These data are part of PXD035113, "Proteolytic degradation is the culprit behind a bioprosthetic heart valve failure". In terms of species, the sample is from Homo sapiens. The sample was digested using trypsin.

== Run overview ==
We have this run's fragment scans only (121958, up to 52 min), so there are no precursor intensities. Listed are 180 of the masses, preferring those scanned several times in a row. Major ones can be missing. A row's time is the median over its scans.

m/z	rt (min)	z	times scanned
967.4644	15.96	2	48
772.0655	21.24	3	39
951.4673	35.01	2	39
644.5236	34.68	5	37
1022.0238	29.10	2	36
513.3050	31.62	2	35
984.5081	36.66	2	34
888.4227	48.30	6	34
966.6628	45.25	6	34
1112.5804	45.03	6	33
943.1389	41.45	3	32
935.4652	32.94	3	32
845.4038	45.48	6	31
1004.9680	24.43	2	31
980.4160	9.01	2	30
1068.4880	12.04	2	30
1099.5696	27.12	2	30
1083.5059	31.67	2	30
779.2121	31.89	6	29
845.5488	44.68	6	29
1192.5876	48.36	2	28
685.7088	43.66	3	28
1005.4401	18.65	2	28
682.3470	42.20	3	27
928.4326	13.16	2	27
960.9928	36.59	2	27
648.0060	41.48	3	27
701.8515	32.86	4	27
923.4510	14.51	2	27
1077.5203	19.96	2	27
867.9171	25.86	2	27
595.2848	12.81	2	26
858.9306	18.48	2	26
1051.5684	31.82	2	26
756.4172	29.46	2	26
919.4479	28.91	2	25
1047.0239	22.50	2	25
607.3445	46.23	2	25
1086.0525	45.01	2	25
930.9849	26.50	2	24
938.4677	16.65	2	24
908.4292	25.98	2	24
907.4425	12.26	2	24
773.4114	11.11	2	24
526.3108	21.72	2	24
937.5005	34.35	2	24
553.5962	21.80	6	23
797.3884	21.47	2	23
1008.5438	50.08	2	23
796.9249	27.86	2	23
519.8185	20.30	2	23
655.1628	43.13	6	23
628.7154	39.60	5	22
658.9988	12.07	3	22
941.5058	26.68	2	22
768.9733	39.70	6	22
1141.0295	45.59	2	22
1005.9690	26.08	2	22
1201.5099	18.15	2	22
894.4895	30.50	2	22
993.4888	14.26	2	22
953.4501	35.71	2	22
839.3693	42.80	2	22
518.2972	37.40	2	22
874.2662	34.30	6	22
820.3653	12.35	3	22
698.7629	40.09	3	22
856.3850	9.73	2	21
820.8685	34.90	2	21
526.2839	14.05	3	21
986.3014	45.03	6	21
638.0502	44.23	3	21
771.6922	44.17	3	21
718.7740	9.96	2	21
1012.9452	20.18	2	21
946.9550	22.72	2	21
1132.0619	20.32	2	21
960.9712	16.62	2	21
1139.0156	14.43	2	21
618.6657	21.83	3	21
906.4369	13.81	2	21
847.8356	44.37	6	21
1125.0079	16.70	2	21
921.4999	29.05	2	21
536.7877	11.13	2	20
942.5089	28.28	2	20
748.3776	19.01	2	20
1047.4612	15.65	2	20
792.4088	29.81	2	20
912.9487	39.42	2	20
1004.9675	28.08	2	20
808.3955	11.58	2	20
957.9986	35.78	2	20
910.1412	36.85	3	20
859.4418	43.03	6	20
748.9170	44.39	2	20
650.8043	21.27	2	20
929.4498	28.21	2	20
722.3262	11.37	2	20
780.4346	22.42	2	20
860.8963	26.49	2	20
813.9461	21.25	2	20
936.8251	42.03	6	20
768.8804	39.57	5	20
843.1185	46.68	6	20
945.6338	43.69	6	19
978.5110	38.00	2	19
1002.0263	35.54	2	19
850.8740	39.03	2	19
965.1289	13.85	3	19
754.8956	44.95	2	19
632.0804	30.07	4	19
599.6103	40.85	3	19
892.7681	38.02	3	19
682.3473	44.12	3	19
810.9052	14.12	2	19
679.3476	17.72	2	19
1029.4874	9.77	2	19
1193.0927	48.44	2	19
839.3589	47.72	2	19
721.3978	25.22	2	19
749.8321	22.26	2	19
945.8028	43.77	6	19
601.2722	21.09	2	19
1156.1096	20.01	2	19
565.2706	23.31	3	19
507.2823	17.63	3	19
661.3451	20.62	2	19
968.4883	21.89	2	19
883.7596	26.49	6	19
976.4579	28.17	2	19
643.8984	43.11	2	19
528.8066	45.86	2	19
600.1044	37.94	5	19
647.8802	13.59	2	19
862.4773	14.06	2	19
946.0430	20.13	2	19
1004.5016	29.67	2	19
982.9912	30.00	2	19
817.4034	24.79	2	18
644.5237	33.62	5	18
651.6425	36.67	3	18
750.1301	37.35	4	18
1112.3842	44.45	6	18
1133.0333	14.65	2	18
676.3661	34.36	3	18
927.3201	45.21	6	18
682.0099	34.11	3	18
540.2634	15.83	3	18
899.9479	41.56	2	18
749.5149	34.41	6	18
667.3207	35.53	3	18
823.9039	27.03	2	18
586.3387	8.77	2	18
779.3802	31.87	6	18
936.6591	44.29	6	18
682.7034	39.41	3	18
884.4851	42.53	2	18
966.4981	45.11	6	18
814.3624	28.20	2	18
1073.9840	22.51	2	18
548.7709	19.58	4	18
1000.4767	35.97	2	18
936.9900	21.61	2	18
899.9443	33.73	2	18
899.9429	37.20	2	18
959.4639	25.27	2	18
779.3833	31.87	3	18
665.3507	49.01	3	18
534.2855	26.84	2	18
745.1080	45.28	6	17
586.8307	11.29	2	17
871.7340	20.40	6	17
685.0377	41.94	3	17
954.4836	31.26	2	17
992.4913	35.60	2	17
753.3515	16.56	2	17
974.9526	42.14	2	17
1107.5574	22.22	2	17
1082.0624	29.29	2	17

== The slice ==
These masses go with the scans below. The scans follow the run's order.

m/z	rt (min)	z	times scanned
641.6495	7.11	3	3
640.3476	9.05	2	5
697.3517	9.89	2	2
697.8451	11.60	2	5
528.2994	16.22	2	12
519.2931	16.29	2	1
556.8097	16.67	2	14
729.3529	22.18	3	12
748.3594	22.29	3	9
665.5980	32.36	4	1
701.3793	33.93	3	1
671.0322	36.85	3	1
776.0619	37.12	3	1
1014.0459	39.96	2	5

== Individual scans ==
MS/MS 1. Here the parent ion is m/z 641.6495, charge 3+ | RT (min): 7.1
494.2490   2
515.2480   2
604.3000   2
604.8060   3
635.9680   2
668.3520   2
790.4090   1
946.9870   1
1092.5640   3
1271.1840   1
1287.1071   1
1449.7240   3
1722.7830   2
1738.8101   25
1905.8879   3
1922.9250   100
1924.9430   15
Fragment annotation: 1092.5640 is y9+ | 604.3000 is y10++ +N(+0.98) | 668.3520 is y11++ +K | 1449.7240 is y12+ +N | 1738.8101 is y14+ +C(+57.02)E | 635.9680 is precursor-NH3+++ | 1922.9250 is precursor+
Candidate: AIC(+57.02)ENKN(+0.98)GNPHRENLR (fairly confident, 85%)

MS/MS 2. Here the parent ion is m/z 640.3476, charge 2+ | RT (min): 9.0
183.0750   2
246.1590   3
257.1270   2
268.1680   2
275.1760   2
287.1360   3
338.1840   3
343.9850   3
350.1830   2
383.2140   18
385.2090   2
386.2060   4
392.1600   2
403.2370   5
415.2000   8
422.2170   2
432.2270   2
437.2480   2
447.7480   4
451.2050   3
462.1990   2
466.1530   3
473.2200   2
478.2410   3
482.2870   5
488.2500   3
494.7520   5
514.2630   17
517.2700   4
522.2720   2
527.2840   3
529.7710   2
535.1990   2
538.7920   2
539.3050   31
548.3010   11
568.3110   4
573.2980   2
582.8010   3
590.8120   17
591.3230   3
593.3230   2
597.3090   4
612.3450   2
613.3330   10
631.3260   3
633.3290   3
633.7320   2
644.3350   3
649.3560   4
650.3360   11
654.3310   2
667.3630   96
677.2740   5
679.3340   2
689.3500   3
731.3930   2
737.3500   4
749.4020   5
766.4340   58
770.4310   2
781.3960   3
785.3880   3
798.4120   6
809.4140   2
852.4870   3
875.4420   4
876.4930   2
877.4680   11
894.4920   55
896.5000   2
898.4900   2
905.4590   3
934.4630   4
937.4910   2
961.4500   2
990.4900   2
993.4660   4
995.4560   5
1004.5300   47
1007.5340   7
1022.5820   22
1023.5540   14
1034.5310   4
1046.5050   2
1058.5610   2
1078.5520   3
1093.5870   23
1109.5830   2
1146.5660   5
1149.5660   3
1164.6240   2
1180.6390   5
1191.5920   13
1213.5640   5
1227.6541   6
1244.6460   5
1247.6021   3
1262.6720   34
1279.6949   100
Fragment annotation: 246.1590 is y2+ +AR | 383.2140 is y3+ +H | 482.2870 is y4+ +V | 539.3050 is y5+ +G | 667.3630 is y6+ +Q | 766.4340 is y7+ +V | 894.4920 is y8+ +Q | 447.7480 is y8++ | 1093.5870 is y10+ +AQ | 1180.6390 is y11+ +S | 590.8120 is y11++ | 386.2060 is b4+ | 514.2630 is b5+ +Q | 613.3330 is b6+ +V | 798.4120 is b8+ +QG | 1034.5310 is b10+ +VH | 522.2720 is y5-NH3+ | 650.3360 is y6-NH3+ | 749.4020 is y7-NH3+ | 877.4680 is y8-NH3+ | 538.7920 is y10-NH3++ | 781.3960 is b8-NH3+ | 1279.6949 is precursor+ | 257.1270 is internal QQ | 287.1360 is internal SAQ | 422.2170 is internal QGVH
Candidate: VSAQQVQGVHAR (confident, 99%)

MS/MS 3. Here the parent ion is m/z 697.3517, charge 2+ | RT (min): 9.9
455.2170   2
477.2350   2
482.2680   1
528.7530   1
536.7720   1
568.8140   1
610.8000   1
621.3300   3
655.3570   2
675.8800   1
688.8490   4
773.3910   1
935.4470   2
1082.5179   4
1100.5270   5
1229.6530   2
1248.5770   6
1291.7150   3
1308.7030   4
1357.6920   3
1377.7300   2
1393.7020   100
Fragment annotation: 773.3910 is y7+ | 621.3300 is b5+ | 477.2350 is b9++ | 1100.5270 is b10+ +F | 935.4470 is b9-H2O+ | 1082.5179 is b10-H2O+ | 688.8490 is precursor-NH3++ | 1393.7020 is precursor+
Candidate: NRNVHSGSTFFK (fairly confident, 90%)

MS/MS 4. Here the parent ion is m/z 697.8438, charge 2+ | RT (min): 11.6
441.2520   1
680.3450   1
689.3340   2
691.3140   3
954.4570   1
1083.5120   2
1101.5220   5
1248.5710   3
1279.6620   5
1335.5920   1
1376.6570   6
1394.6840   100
Fragment annotation: 441.2520 is y3+ +FFK | 1279.6620 is y11+ | 954.4570 is b9+ | 1101.5220 is b10+ +F | 1248.5710 is b11+ +F | 691.3140 is b6-H2O+ | 1083.5120 is b10-H2O+ | 689.3340 is precursor-NH3++ | 1394.6840 is precursor+
Candidate: N(+0.98)RNVHSGSTFFK (tentative, 60%); alternatively NRN(+0.98)VHSGSTFFK (doubtful, 15%)
Positional isomers that this scan does not fully resolve.

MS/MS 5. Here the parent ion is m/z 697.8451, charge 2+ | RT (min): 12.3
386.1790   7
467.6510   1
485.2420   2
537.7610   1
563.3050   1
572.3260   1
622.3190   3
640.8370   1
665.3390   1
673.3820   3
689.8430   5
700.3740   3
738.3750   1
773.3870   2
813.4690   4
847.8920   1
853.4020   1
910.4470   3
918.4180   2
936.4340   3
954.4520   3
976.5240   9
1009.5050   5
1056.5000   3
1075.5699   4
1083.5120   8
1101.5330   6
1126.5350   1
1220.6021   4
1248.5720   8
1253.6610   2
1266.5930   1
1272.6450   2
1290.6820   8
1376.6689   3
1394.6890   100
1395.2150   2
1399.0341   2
Fragment annotation: 773.3870 is y7+ | 910.4470 is y8+ +H | 1009.5050 is y9+ +V | 386.1790 is b3+ +NRN(+0.98) | 485.2420 is b4+ +V | 853.4020 is b8+ | 954.4520 is b9+ +T | 1248.5720 is b11+ +FF | 936.4340 is b9-H2O+ | 1083.5120 is b10-H2O+ | 1394.6890 is precursor+
Candidate: NRN(+0.98)VHSGSTFFK (fairly confident, 85%); alternatively N(+0.98)RNVHSGSTFFK (doubtful, 10%)
Positional isomers that this scan does not fully resolve.

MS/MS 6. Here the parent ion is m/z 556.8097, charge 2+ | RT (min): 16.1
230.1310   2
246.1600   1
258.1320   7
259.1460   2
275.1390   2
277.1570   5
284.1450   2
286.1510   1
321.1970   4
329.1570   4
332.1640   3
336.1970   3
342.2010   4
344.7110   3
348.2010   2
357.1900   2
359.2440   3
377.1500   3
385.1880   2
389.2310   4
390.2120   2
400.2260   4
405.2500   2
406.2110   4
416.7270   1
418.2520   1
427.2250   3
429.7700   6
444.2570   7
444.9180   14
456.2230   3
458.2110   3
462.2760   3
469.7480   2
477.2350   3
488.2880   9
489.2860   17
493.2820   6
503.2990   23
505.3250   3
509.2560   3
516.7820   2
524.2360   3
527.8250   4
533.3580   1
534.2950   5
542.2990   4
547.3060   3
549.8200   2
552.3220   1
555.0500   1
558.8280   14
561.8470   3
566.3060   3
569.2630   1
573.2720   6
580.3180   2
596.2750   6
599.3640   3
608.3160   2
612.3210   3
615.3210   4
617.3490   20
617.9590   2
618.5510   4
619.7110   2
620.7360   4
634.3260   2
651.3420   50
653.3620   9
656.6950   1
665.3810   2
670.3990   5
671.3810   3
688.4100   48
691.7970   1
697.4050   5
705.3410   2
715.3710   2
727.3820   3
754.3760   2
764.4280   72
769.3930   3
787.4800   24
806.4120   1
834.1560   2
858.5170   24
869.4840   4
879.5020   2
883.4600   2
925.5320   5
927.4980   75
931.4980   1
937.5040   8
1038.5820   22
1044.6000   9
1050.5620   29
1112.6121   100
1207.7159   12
Fragment annotation: 246.1600 is y2+ +AR | 359.2440 is y3+ +I | 488.2880 is y4+ +E | 651.3420 is y5+ +Y | 764.4280 is y6+ +L | 927.4980 is y7+ +Y | 462.2760 is b3+ +K(+57.02)YL | 754.3760 is b5+ +YE | 469.7480 is b7++ +IA | 634.3260 is y5-NH3+ | 332.1640 is b2-NH3+ | 444.2570 is b3-H2O+ | 608.3160 is b4-NH3+ | 321.1970 is a2+ | 1112.6121 is precursor+ | 477.2350 is internal YEIA | 569.2630 is internal YLYE
Candidate: K(+57.02)YLYEIAR (leaning, 75%); alternatively (+57.02)-KYLYEIAR (doubtful, 15%)
Positional isomers that this scan does not fully resolve.

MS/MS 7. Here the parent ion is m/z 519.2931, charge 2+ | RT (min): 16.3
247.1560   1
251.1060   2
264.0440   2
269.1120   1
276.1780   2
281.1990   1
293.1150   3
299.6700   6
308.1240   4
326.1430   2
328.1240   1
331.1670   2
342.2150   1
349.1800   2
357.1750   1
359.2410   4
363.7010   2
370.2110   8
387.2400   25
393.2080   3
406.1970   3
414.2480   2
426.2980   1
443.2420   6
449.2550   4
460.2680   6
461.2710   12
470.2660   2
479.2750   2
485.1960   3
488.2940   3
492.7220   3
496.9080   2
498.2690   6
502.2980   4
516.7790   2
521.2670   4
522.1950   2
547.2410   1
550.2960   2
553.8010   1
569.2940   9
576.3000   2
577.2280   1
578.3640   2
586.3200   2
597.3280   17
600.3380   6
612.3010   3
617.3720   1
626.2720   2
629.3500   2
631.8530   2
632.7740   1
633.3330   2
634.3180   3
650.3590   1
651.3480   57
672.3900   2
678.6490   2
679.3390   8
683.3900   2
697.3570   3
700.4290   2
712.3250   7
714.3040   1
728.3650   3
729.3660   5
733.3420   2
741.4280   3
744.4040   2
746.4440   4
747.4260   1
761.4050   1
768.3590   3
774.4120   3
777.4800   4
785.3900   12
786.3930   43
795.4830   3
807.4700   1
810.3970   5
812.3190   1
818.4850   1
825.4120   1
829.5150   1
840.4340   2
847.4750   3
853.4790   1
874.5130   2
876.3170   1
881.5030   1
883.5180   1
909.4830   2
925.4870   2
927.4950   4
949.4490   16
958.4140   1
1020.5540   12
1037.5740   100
Fragment annotation: -
Candidate: no confident match

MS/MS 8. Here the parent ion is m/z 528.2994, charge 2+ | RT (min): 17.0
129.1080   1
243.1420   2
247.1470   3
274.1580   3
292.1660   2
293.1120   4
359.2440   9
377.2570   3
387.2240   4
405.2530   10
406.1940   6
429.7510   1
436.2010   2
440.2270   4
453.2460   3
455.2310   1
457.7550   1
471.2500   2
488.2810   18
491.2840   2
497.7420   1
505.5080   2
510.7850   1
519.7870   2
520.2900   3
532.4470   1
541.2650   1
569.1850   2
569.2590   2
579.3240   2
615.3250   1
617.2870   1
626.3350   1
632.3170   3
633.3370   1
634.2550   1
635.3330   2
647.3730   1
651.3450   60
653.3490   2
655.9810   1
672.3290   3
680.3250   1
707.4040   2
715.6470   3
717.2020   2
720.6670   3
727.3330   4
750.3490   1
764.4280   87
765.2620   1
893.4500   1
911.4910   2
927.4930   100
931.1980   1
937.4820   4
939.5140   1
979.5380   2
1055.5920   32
Fragment annotation: 359.2440 is y3+ +IAR | 488.2810 is y4+ +E | 651.3450 is y5+ +Y | 764.4280 is y6+ +L | 927.4930 is y7+ +Y | 292.1660 is b2+ +KY | 405.2530 is b3+ +L | 471.2500 is y4-NH3+ | 633.3370 is y5-H2O+ | 274.1580 is b2-H2O+ | 680.3250 is b5-NH3+ | 377.2570 is a3+ | 519.7870 is precursor-NH3++ | 1055.5920 is precursor+ | 293.1120 is internal YE | 406.1940 is internal LYE | 569.2590 is internal YLYE
Candidate: KYLYEIAR (confident, 99%)

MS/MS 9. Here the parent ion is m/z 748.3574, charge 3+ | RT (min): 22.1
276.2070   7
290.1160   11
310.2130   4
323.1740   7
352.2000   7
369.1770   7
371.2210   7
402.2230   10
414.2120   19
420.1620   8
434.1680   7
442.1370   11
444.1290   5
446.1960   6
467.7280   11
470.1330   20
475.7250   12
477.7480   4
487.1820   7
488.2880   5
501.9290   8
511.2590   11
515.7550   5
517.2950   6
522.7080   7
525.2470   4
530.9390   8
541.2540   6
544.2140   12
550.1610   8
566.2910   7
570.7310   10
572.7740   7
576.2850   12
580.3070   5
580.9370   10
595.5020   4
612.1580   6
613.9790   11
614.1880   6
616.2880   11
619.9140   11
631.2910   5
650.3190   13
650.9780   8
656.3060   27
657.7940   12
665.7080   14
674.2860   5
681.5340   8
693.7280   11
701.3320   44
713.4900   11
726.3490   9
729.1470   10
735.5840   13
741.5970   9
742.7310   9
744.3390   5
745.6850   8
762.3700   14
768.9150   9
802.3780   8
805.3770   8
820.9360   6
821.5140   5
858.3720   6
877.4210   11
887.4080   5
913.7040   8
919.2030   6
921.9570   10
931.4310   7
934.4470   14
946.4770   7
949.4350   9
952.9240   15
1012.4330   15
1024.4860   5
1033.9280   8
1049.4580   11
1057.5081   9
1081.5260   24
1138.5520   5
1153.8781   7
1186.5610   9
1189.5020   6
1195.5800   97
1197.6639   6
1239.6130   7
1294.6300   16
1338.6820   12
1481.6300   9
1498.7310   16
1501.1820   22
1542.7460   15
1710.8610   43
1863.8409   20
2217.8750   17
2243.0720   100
Fragment annotation: 877.4210 is y7+ | 934.4470 is y8+ +G | 467.7280 is y8++ | 1081.5260 is y9+ +F | 541.2540 is y9++ | 1195.5800 is y10+ +N | 1294.6300 is y11+ +V | 1542.7460 is y13+ +FT | 656.3060 is y17+++ | 414.2120 is b3+ +LYH | 701.3320 is b6+ +SEA | 949.4350 is b8+ +FT | 931.4310 is b8-H2O+ | 515.7550 is b9-H2O++ | 572.7740 is b10-H2O++ | 2243.0720 is precursor+ | 434.1680 is internal NFGD
Candidate: LYHSEAFTVNFGDTEEAK(+57.02)K (doubtful, 15%); alternatively LYHSEAFTVNFGD(+57.02)TEEAKK (doubtful, 10%); alternatively LYHSEAFTVNFGDTEE(+57.02)AKK (doubtful, 5%); alternatively LYHSEAFTVNFGDTE(+57.02)EAKK (doubtful, 5%)
Positional isomers that this scan does not fully resolve.

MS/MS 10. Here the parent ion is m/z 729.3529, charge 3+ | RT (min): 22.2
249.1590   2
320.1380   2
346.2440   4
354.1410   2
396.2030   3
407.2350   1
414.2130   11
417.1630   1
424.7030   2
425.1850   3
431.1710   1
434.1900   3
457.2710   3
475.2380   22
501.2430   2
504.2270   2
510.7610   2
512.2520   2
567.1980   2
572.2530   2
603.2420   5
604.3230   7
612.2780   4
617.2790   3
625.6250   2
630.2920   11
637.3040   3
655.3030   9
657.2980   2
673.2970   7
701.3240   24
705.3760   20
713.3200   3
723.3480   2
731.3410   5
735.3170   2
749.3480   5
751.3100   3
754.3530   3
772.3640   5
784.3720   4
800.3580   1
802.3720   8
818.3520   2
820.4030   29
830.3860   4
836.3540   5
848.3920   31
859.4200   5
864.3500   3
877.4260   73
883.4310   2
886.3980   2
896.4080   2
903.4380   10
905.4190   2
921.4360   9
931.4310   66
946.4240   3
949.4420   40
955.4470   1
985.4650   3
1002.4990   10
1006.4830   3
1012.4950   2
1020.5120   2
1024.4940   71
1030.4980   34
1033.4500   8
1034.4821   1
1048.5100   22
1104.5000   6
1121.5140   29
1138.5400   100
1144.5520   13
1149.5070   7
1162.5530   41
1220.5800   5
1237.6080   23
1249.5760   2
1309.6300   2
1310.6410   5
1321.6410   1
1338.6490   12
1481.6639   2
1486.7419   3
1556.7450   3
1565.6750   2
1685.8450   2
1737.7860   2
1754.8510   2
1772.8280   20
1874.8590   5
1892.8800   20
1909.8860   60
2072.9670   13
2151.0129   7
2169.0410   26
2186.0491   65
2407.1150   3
Fragment annotation: 346.2440 is y3+ +AKK | 604.3230 is y5+ +EE | 705.3760 is y6+ +T | 820.4030 is y7+ +D | 877.4260 is y8+ +G | 1024.4940 is y9+ +F | 1138.5400 is y10+ +N | 1237.6080 is y11+ +V | 1338.6490 is y12+ +T | 1556.7450 is y14+ +AF | 1772.8280 is y16+ +SE | 1909.8860 is y17+ +H | 955.4470 is y17++ | 637.3040 is y17+++ | 2072.9670 is y18+ +Y | 414.2130 is b3+ +LYH | 501.2430 is b4+ +S | 630.2920 is b5+ +E | 701.3240 is b6+ +A | 848.3920 is b7+ +F | 424.7030 is b7++ | 949.4420 is b8+ +T | 1048.5100 is b9+ +V | 1162.5530 is b10+ +N | 1309.6300 is b11+ +F | 1481.6639 is b13+ +GD | 457.2710 is y4-H2O+ | 859.4200 is y8-H2O+ | 1006.4830 is y9-H2O+ | 1121.5140 is y10-NH3+ | 1220.5800 is y11-NH3+ | 1321.6410 is y12-NH3+ | 1892.8800 is y17-NH3+ | 396.2030 is b3-H2O+ | 612.2780 is b5-H2O+ | 830.3860 is b7-H2O+ | 931.4310 is b8-H2O+ | 1030.4980 is b9-H2O+ | 1144.5520 is b10-H2O+ | 1565.6750 is b14-NH3+ | 249.1590 is a2+ | 1020.5120 is a9+ | 723.3480 is precursor-H2O+++ | 2186.0491 is precursor+ | 354.1410 is internal HSE
Candidate: LYHSEAFTVNFGDTEEAKK (confident, 99%)

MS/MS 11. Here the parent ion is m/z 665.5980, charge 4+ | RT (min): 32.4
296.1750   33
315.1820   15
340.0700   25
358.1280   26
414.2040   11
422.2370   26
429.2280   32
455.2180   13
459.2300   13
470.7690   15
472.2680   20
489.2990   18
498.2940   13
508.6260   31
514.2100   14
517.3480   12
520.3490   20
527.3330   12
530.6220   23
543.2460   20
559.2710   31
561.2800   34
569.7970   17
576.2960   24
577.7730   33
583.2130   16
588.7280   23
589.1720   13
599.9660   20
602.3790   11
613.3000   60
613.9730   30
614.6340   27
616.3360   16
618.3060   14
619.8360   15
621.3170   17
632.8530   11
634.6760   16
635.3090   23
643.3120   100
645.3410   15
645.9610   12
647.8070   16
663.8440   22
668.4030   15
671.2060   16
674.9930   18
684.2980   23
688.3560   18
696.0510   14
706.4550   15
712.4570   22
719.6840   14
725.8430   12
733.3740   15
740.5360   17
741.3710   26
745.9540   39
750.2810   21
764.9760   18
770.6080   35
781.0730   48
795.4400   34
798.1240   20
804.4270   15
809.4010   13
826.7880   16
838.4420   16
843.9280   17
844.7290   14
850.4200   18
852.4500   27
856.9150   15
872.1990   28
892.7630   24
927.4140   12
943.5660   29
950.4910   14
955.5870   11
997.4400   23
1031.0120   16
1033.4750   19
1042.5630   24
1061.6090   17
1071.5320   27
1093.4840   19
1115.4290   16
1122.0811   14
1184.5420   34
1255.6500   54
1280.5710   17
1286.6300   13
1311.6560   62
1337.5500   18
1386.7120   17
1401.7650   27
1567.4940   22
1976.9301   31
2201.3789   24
Fragment annotation: 520.3490 is y4+ | 706.4550 is y6+ +SV | 852.4500 is y15++ | 1042.5630 is y19++ | 315.1820 is b2+ +WK | 429.2280 is b3+ +N | 576.2960 is b4+ +F | 1071.5320 is b9+ | 838.4420 is b22+++ | 470.7690 is y8-H2O++ | 843.9280 is y15-NH3++ | 559.2710 is b4-NH3+
Candidate: WKNFPSPVDAAFRQGHN(+0.98)SVFLIK (leaning, 65%); alternatively WKNFPSPVDAAFRQ(+0.98)GHNSVFLIK (doubtful, 20%)
Positional isomers that this scan does not fully resolve.

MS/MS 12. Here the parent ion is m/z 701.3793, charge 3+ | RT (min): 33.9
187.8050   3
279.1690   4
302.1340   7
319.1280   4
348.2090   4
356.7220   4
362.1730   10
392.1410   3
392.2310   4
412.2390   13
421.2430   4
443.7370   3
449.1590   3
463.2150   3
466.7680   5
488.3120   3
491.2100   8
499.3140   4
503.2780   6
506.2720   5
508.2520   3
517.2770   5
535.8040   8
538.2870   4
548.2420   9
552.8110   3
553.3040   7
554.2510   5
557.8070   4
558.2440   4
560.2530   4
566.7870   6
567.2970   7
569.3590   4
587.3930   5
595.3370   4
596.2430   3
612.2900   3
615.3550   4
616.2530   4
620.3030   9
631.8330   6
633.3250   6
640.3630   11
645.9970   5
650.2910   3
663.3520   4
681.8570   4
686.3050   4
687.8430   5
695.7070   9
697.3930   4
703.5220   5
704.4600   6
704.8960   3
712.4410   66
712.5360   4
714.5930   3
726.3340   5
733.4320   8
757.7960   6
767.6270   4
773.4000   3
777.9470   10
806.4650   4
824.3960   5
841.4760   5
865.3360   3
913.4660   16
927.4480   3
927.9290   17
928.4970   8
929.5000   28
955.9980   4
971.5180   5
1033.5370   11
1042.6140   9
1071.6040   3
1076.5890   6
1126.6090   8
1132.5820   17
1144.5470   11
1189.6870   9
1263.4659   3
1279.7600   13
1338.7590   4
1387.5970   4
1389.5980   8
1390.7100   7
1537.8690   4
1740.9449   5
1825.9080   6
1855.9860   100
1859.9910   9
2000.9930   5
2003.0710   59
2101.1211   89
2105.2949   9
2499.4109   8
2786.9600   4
Fragment annotation: 712.4410 is y6+ | 356.7220 is y6++ | 841.4760 is y7+ +E | 421.2430 is y7++ | 640.3630 is y11++ | 806.4650 is y13++ +FK(+57.02) | 1740.9449 is y14+ +E | 1855.9860 is y15+ +D | 928.4970 is y15++ | 2003.0710 is y16+ +F | 362.1730 is b3+ +VFD | 491.2100 is b4+ +E | 1033.5370 is b8+ | 517.2770 is b8++ | 1132.5820 is b9+ +V | 1390.7100 is b11+ +EE | 348.2090 is y6-NH3++ | 412.2390 is y7-H2O++ | 557.8070 is b9-H2O++ | 1825.9080 is b15-NH3+ | 913.4660 is b15-NH3++ | 695.7070 is precursor-NH3+++
Candidate: VFDEFK(+57.02)PLVEEPQNLIK (tentative, 45%); alternatively VFDE(+57.02)FKPLVEEPQNLIK (doubtful, 25%)
Positional isomers that this scan does not fully resolve.

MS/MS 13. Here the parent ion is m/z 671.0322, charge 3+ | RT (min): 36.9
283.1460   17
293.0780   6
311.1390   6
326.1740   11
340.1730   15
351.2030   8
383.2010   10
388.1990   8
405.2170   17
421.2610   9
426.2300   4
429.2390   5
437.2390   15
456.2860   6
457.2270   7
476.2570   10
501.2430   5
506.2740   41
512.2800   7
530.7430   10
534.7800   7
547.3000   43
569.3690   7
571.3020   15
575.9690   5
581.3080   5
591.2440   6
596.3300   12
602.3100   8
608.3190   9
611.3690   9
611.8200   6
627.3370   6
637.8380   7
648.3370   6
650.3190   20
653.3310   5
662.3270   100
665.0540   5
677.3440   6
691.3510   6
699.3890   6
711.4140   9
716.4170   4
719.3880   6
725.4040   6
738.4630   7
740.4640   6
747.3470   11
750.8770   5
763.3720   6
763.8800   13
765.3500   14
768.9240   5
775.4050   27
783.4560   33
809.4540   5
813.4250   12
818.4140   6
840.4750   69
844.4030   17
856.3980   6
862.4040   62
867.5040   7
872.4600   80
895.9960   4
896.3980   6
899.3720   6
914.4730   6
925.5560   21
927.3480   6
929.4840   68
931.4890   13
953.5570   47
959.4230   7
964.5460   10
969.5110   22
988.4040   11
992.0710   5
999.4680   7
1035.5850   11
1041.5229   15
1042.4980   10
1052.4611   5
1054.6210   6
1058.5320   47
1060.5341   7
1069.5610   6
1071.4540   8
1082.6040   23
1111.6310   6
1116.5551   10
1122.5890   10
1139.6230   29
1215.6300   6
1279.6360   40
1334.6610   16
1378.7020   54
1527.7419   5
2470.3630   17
Fragment annotation: 476.2570 is y4+ | 547.3000 is y5+ +A | 662.3270 is y6+ +D | 775.4050 is y7+ +I | 872.4600 is y8+ +P | 929.4840 is y9+ +G | 1058.5320 is y10+ +E | 783.4560 is b6+ | 840.4750 is b7+ +G | 953.5570 is b8+ +I | 1082.6040 is b9+ +E | 1139.6230 is b10+ +G | 388.1990 is y3-NH3+ | 1122.5890 is b10-NH3+ | 1111.6310 is a10+ | 326.1740 is internal PID
Candidate: LIRDVWGIEGPIDAAFT(-18.01)R (fairly confident, 85%)

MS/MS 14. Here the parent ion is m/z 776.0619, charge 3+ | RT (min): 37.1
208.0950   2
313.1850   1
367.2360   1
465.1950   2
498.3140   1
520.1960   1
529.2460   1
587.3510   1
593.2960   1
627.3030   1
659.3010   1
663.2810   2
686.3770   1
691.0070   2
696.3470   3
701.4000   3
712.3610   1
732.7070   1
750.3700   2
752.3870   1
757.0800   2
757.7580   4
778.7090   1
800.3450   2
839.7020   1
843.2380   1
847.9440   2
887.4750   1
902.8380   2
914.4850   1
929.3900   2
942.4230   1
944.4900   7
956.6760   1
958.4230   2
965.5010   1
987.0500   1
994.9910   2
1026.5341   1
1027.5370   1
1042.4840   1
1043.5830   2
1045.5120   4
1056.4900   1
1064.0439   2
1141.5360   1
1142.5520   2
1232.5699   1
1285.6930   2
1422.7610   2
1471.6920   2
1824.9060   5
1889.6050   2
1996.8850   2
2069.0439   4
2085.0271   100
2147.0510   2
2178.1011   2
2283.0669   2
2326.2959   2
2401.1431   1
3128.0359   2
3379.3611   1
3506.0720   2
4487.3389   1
Fragment annotation: 587.3510 is y5+ | 701.4000 is y6+ +N | 887.4750 is y7+ +W | 944.4900 is y8+ +G | 1043.5830 is y9+ +V | 1285.6930 is y11+ +EL | 1422.7610 is y12+ +H | 1824.9060 is y16+ | 2085.0271 is y18+ +PY | 1026.5341 is y9-NH3+ | 663.2810 is internal PYMAEA | 1027.5370 is y9-NH3+ isotope
Candidate: LQPYMAEAHELVGWNLEGLR (fairly confident, 90%)

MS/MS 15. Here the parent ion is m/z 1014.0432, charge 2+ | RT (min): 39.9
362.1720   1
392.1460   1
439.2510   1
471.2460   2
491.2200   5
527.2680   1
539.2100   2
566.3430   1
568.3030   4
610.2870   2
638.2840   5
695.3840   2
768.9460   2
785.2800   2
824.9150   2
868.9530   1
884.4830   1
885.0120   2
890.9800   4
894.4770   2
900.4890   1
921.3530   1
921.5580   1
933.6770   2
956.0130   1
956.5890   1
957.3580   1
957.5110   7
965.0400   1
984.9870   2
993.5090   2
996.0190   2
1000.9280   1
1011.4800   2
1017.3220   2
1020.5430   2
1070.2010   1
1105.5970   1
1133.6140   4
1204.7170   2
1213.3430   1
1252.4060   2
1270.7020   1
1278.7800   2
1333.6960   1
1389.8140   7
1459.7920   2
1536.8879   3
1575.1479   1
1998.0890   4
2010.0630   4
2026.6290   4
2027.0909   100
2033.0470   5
Fragment annotation: -
Candidate: unidentified

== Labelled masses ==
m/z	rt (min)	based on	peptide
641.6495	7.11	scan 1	AIC(+57.02)ENKN(+0.98)GNPHRENLR
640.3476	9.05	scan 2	VSAQQVQGVHAR
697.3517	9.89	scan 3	NRNVHSGSTFFK
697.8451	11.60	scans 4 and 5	NRN(+0.98)VHSGSTFFK (site uncertain)
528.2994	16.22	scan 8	KYLYEIAR
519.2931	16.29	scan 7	unassigned
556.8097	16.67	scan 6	K(+57.02)YLYEIAR (site uncertain)
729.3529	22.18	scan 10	LYHSEAFTVNFGDTEEAKK
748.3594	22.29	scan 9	LYHSEAFTVNFGDTEEAK(+57.02)K (only a guess)
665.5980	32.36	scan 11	WKNFPSPVDAAFRQGHN(+0.98)SVFLIK (uncertain)
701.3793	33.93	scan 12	VFDEFK(+57.02)PLVEEPQNLIK (only a guess)
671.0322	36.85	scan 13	LIRDVWGIEGPIDAAFT(-18.01)R
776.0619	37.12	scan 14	LQPYMAEAHELVGWNLEGLR
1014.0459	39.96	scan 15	unassigned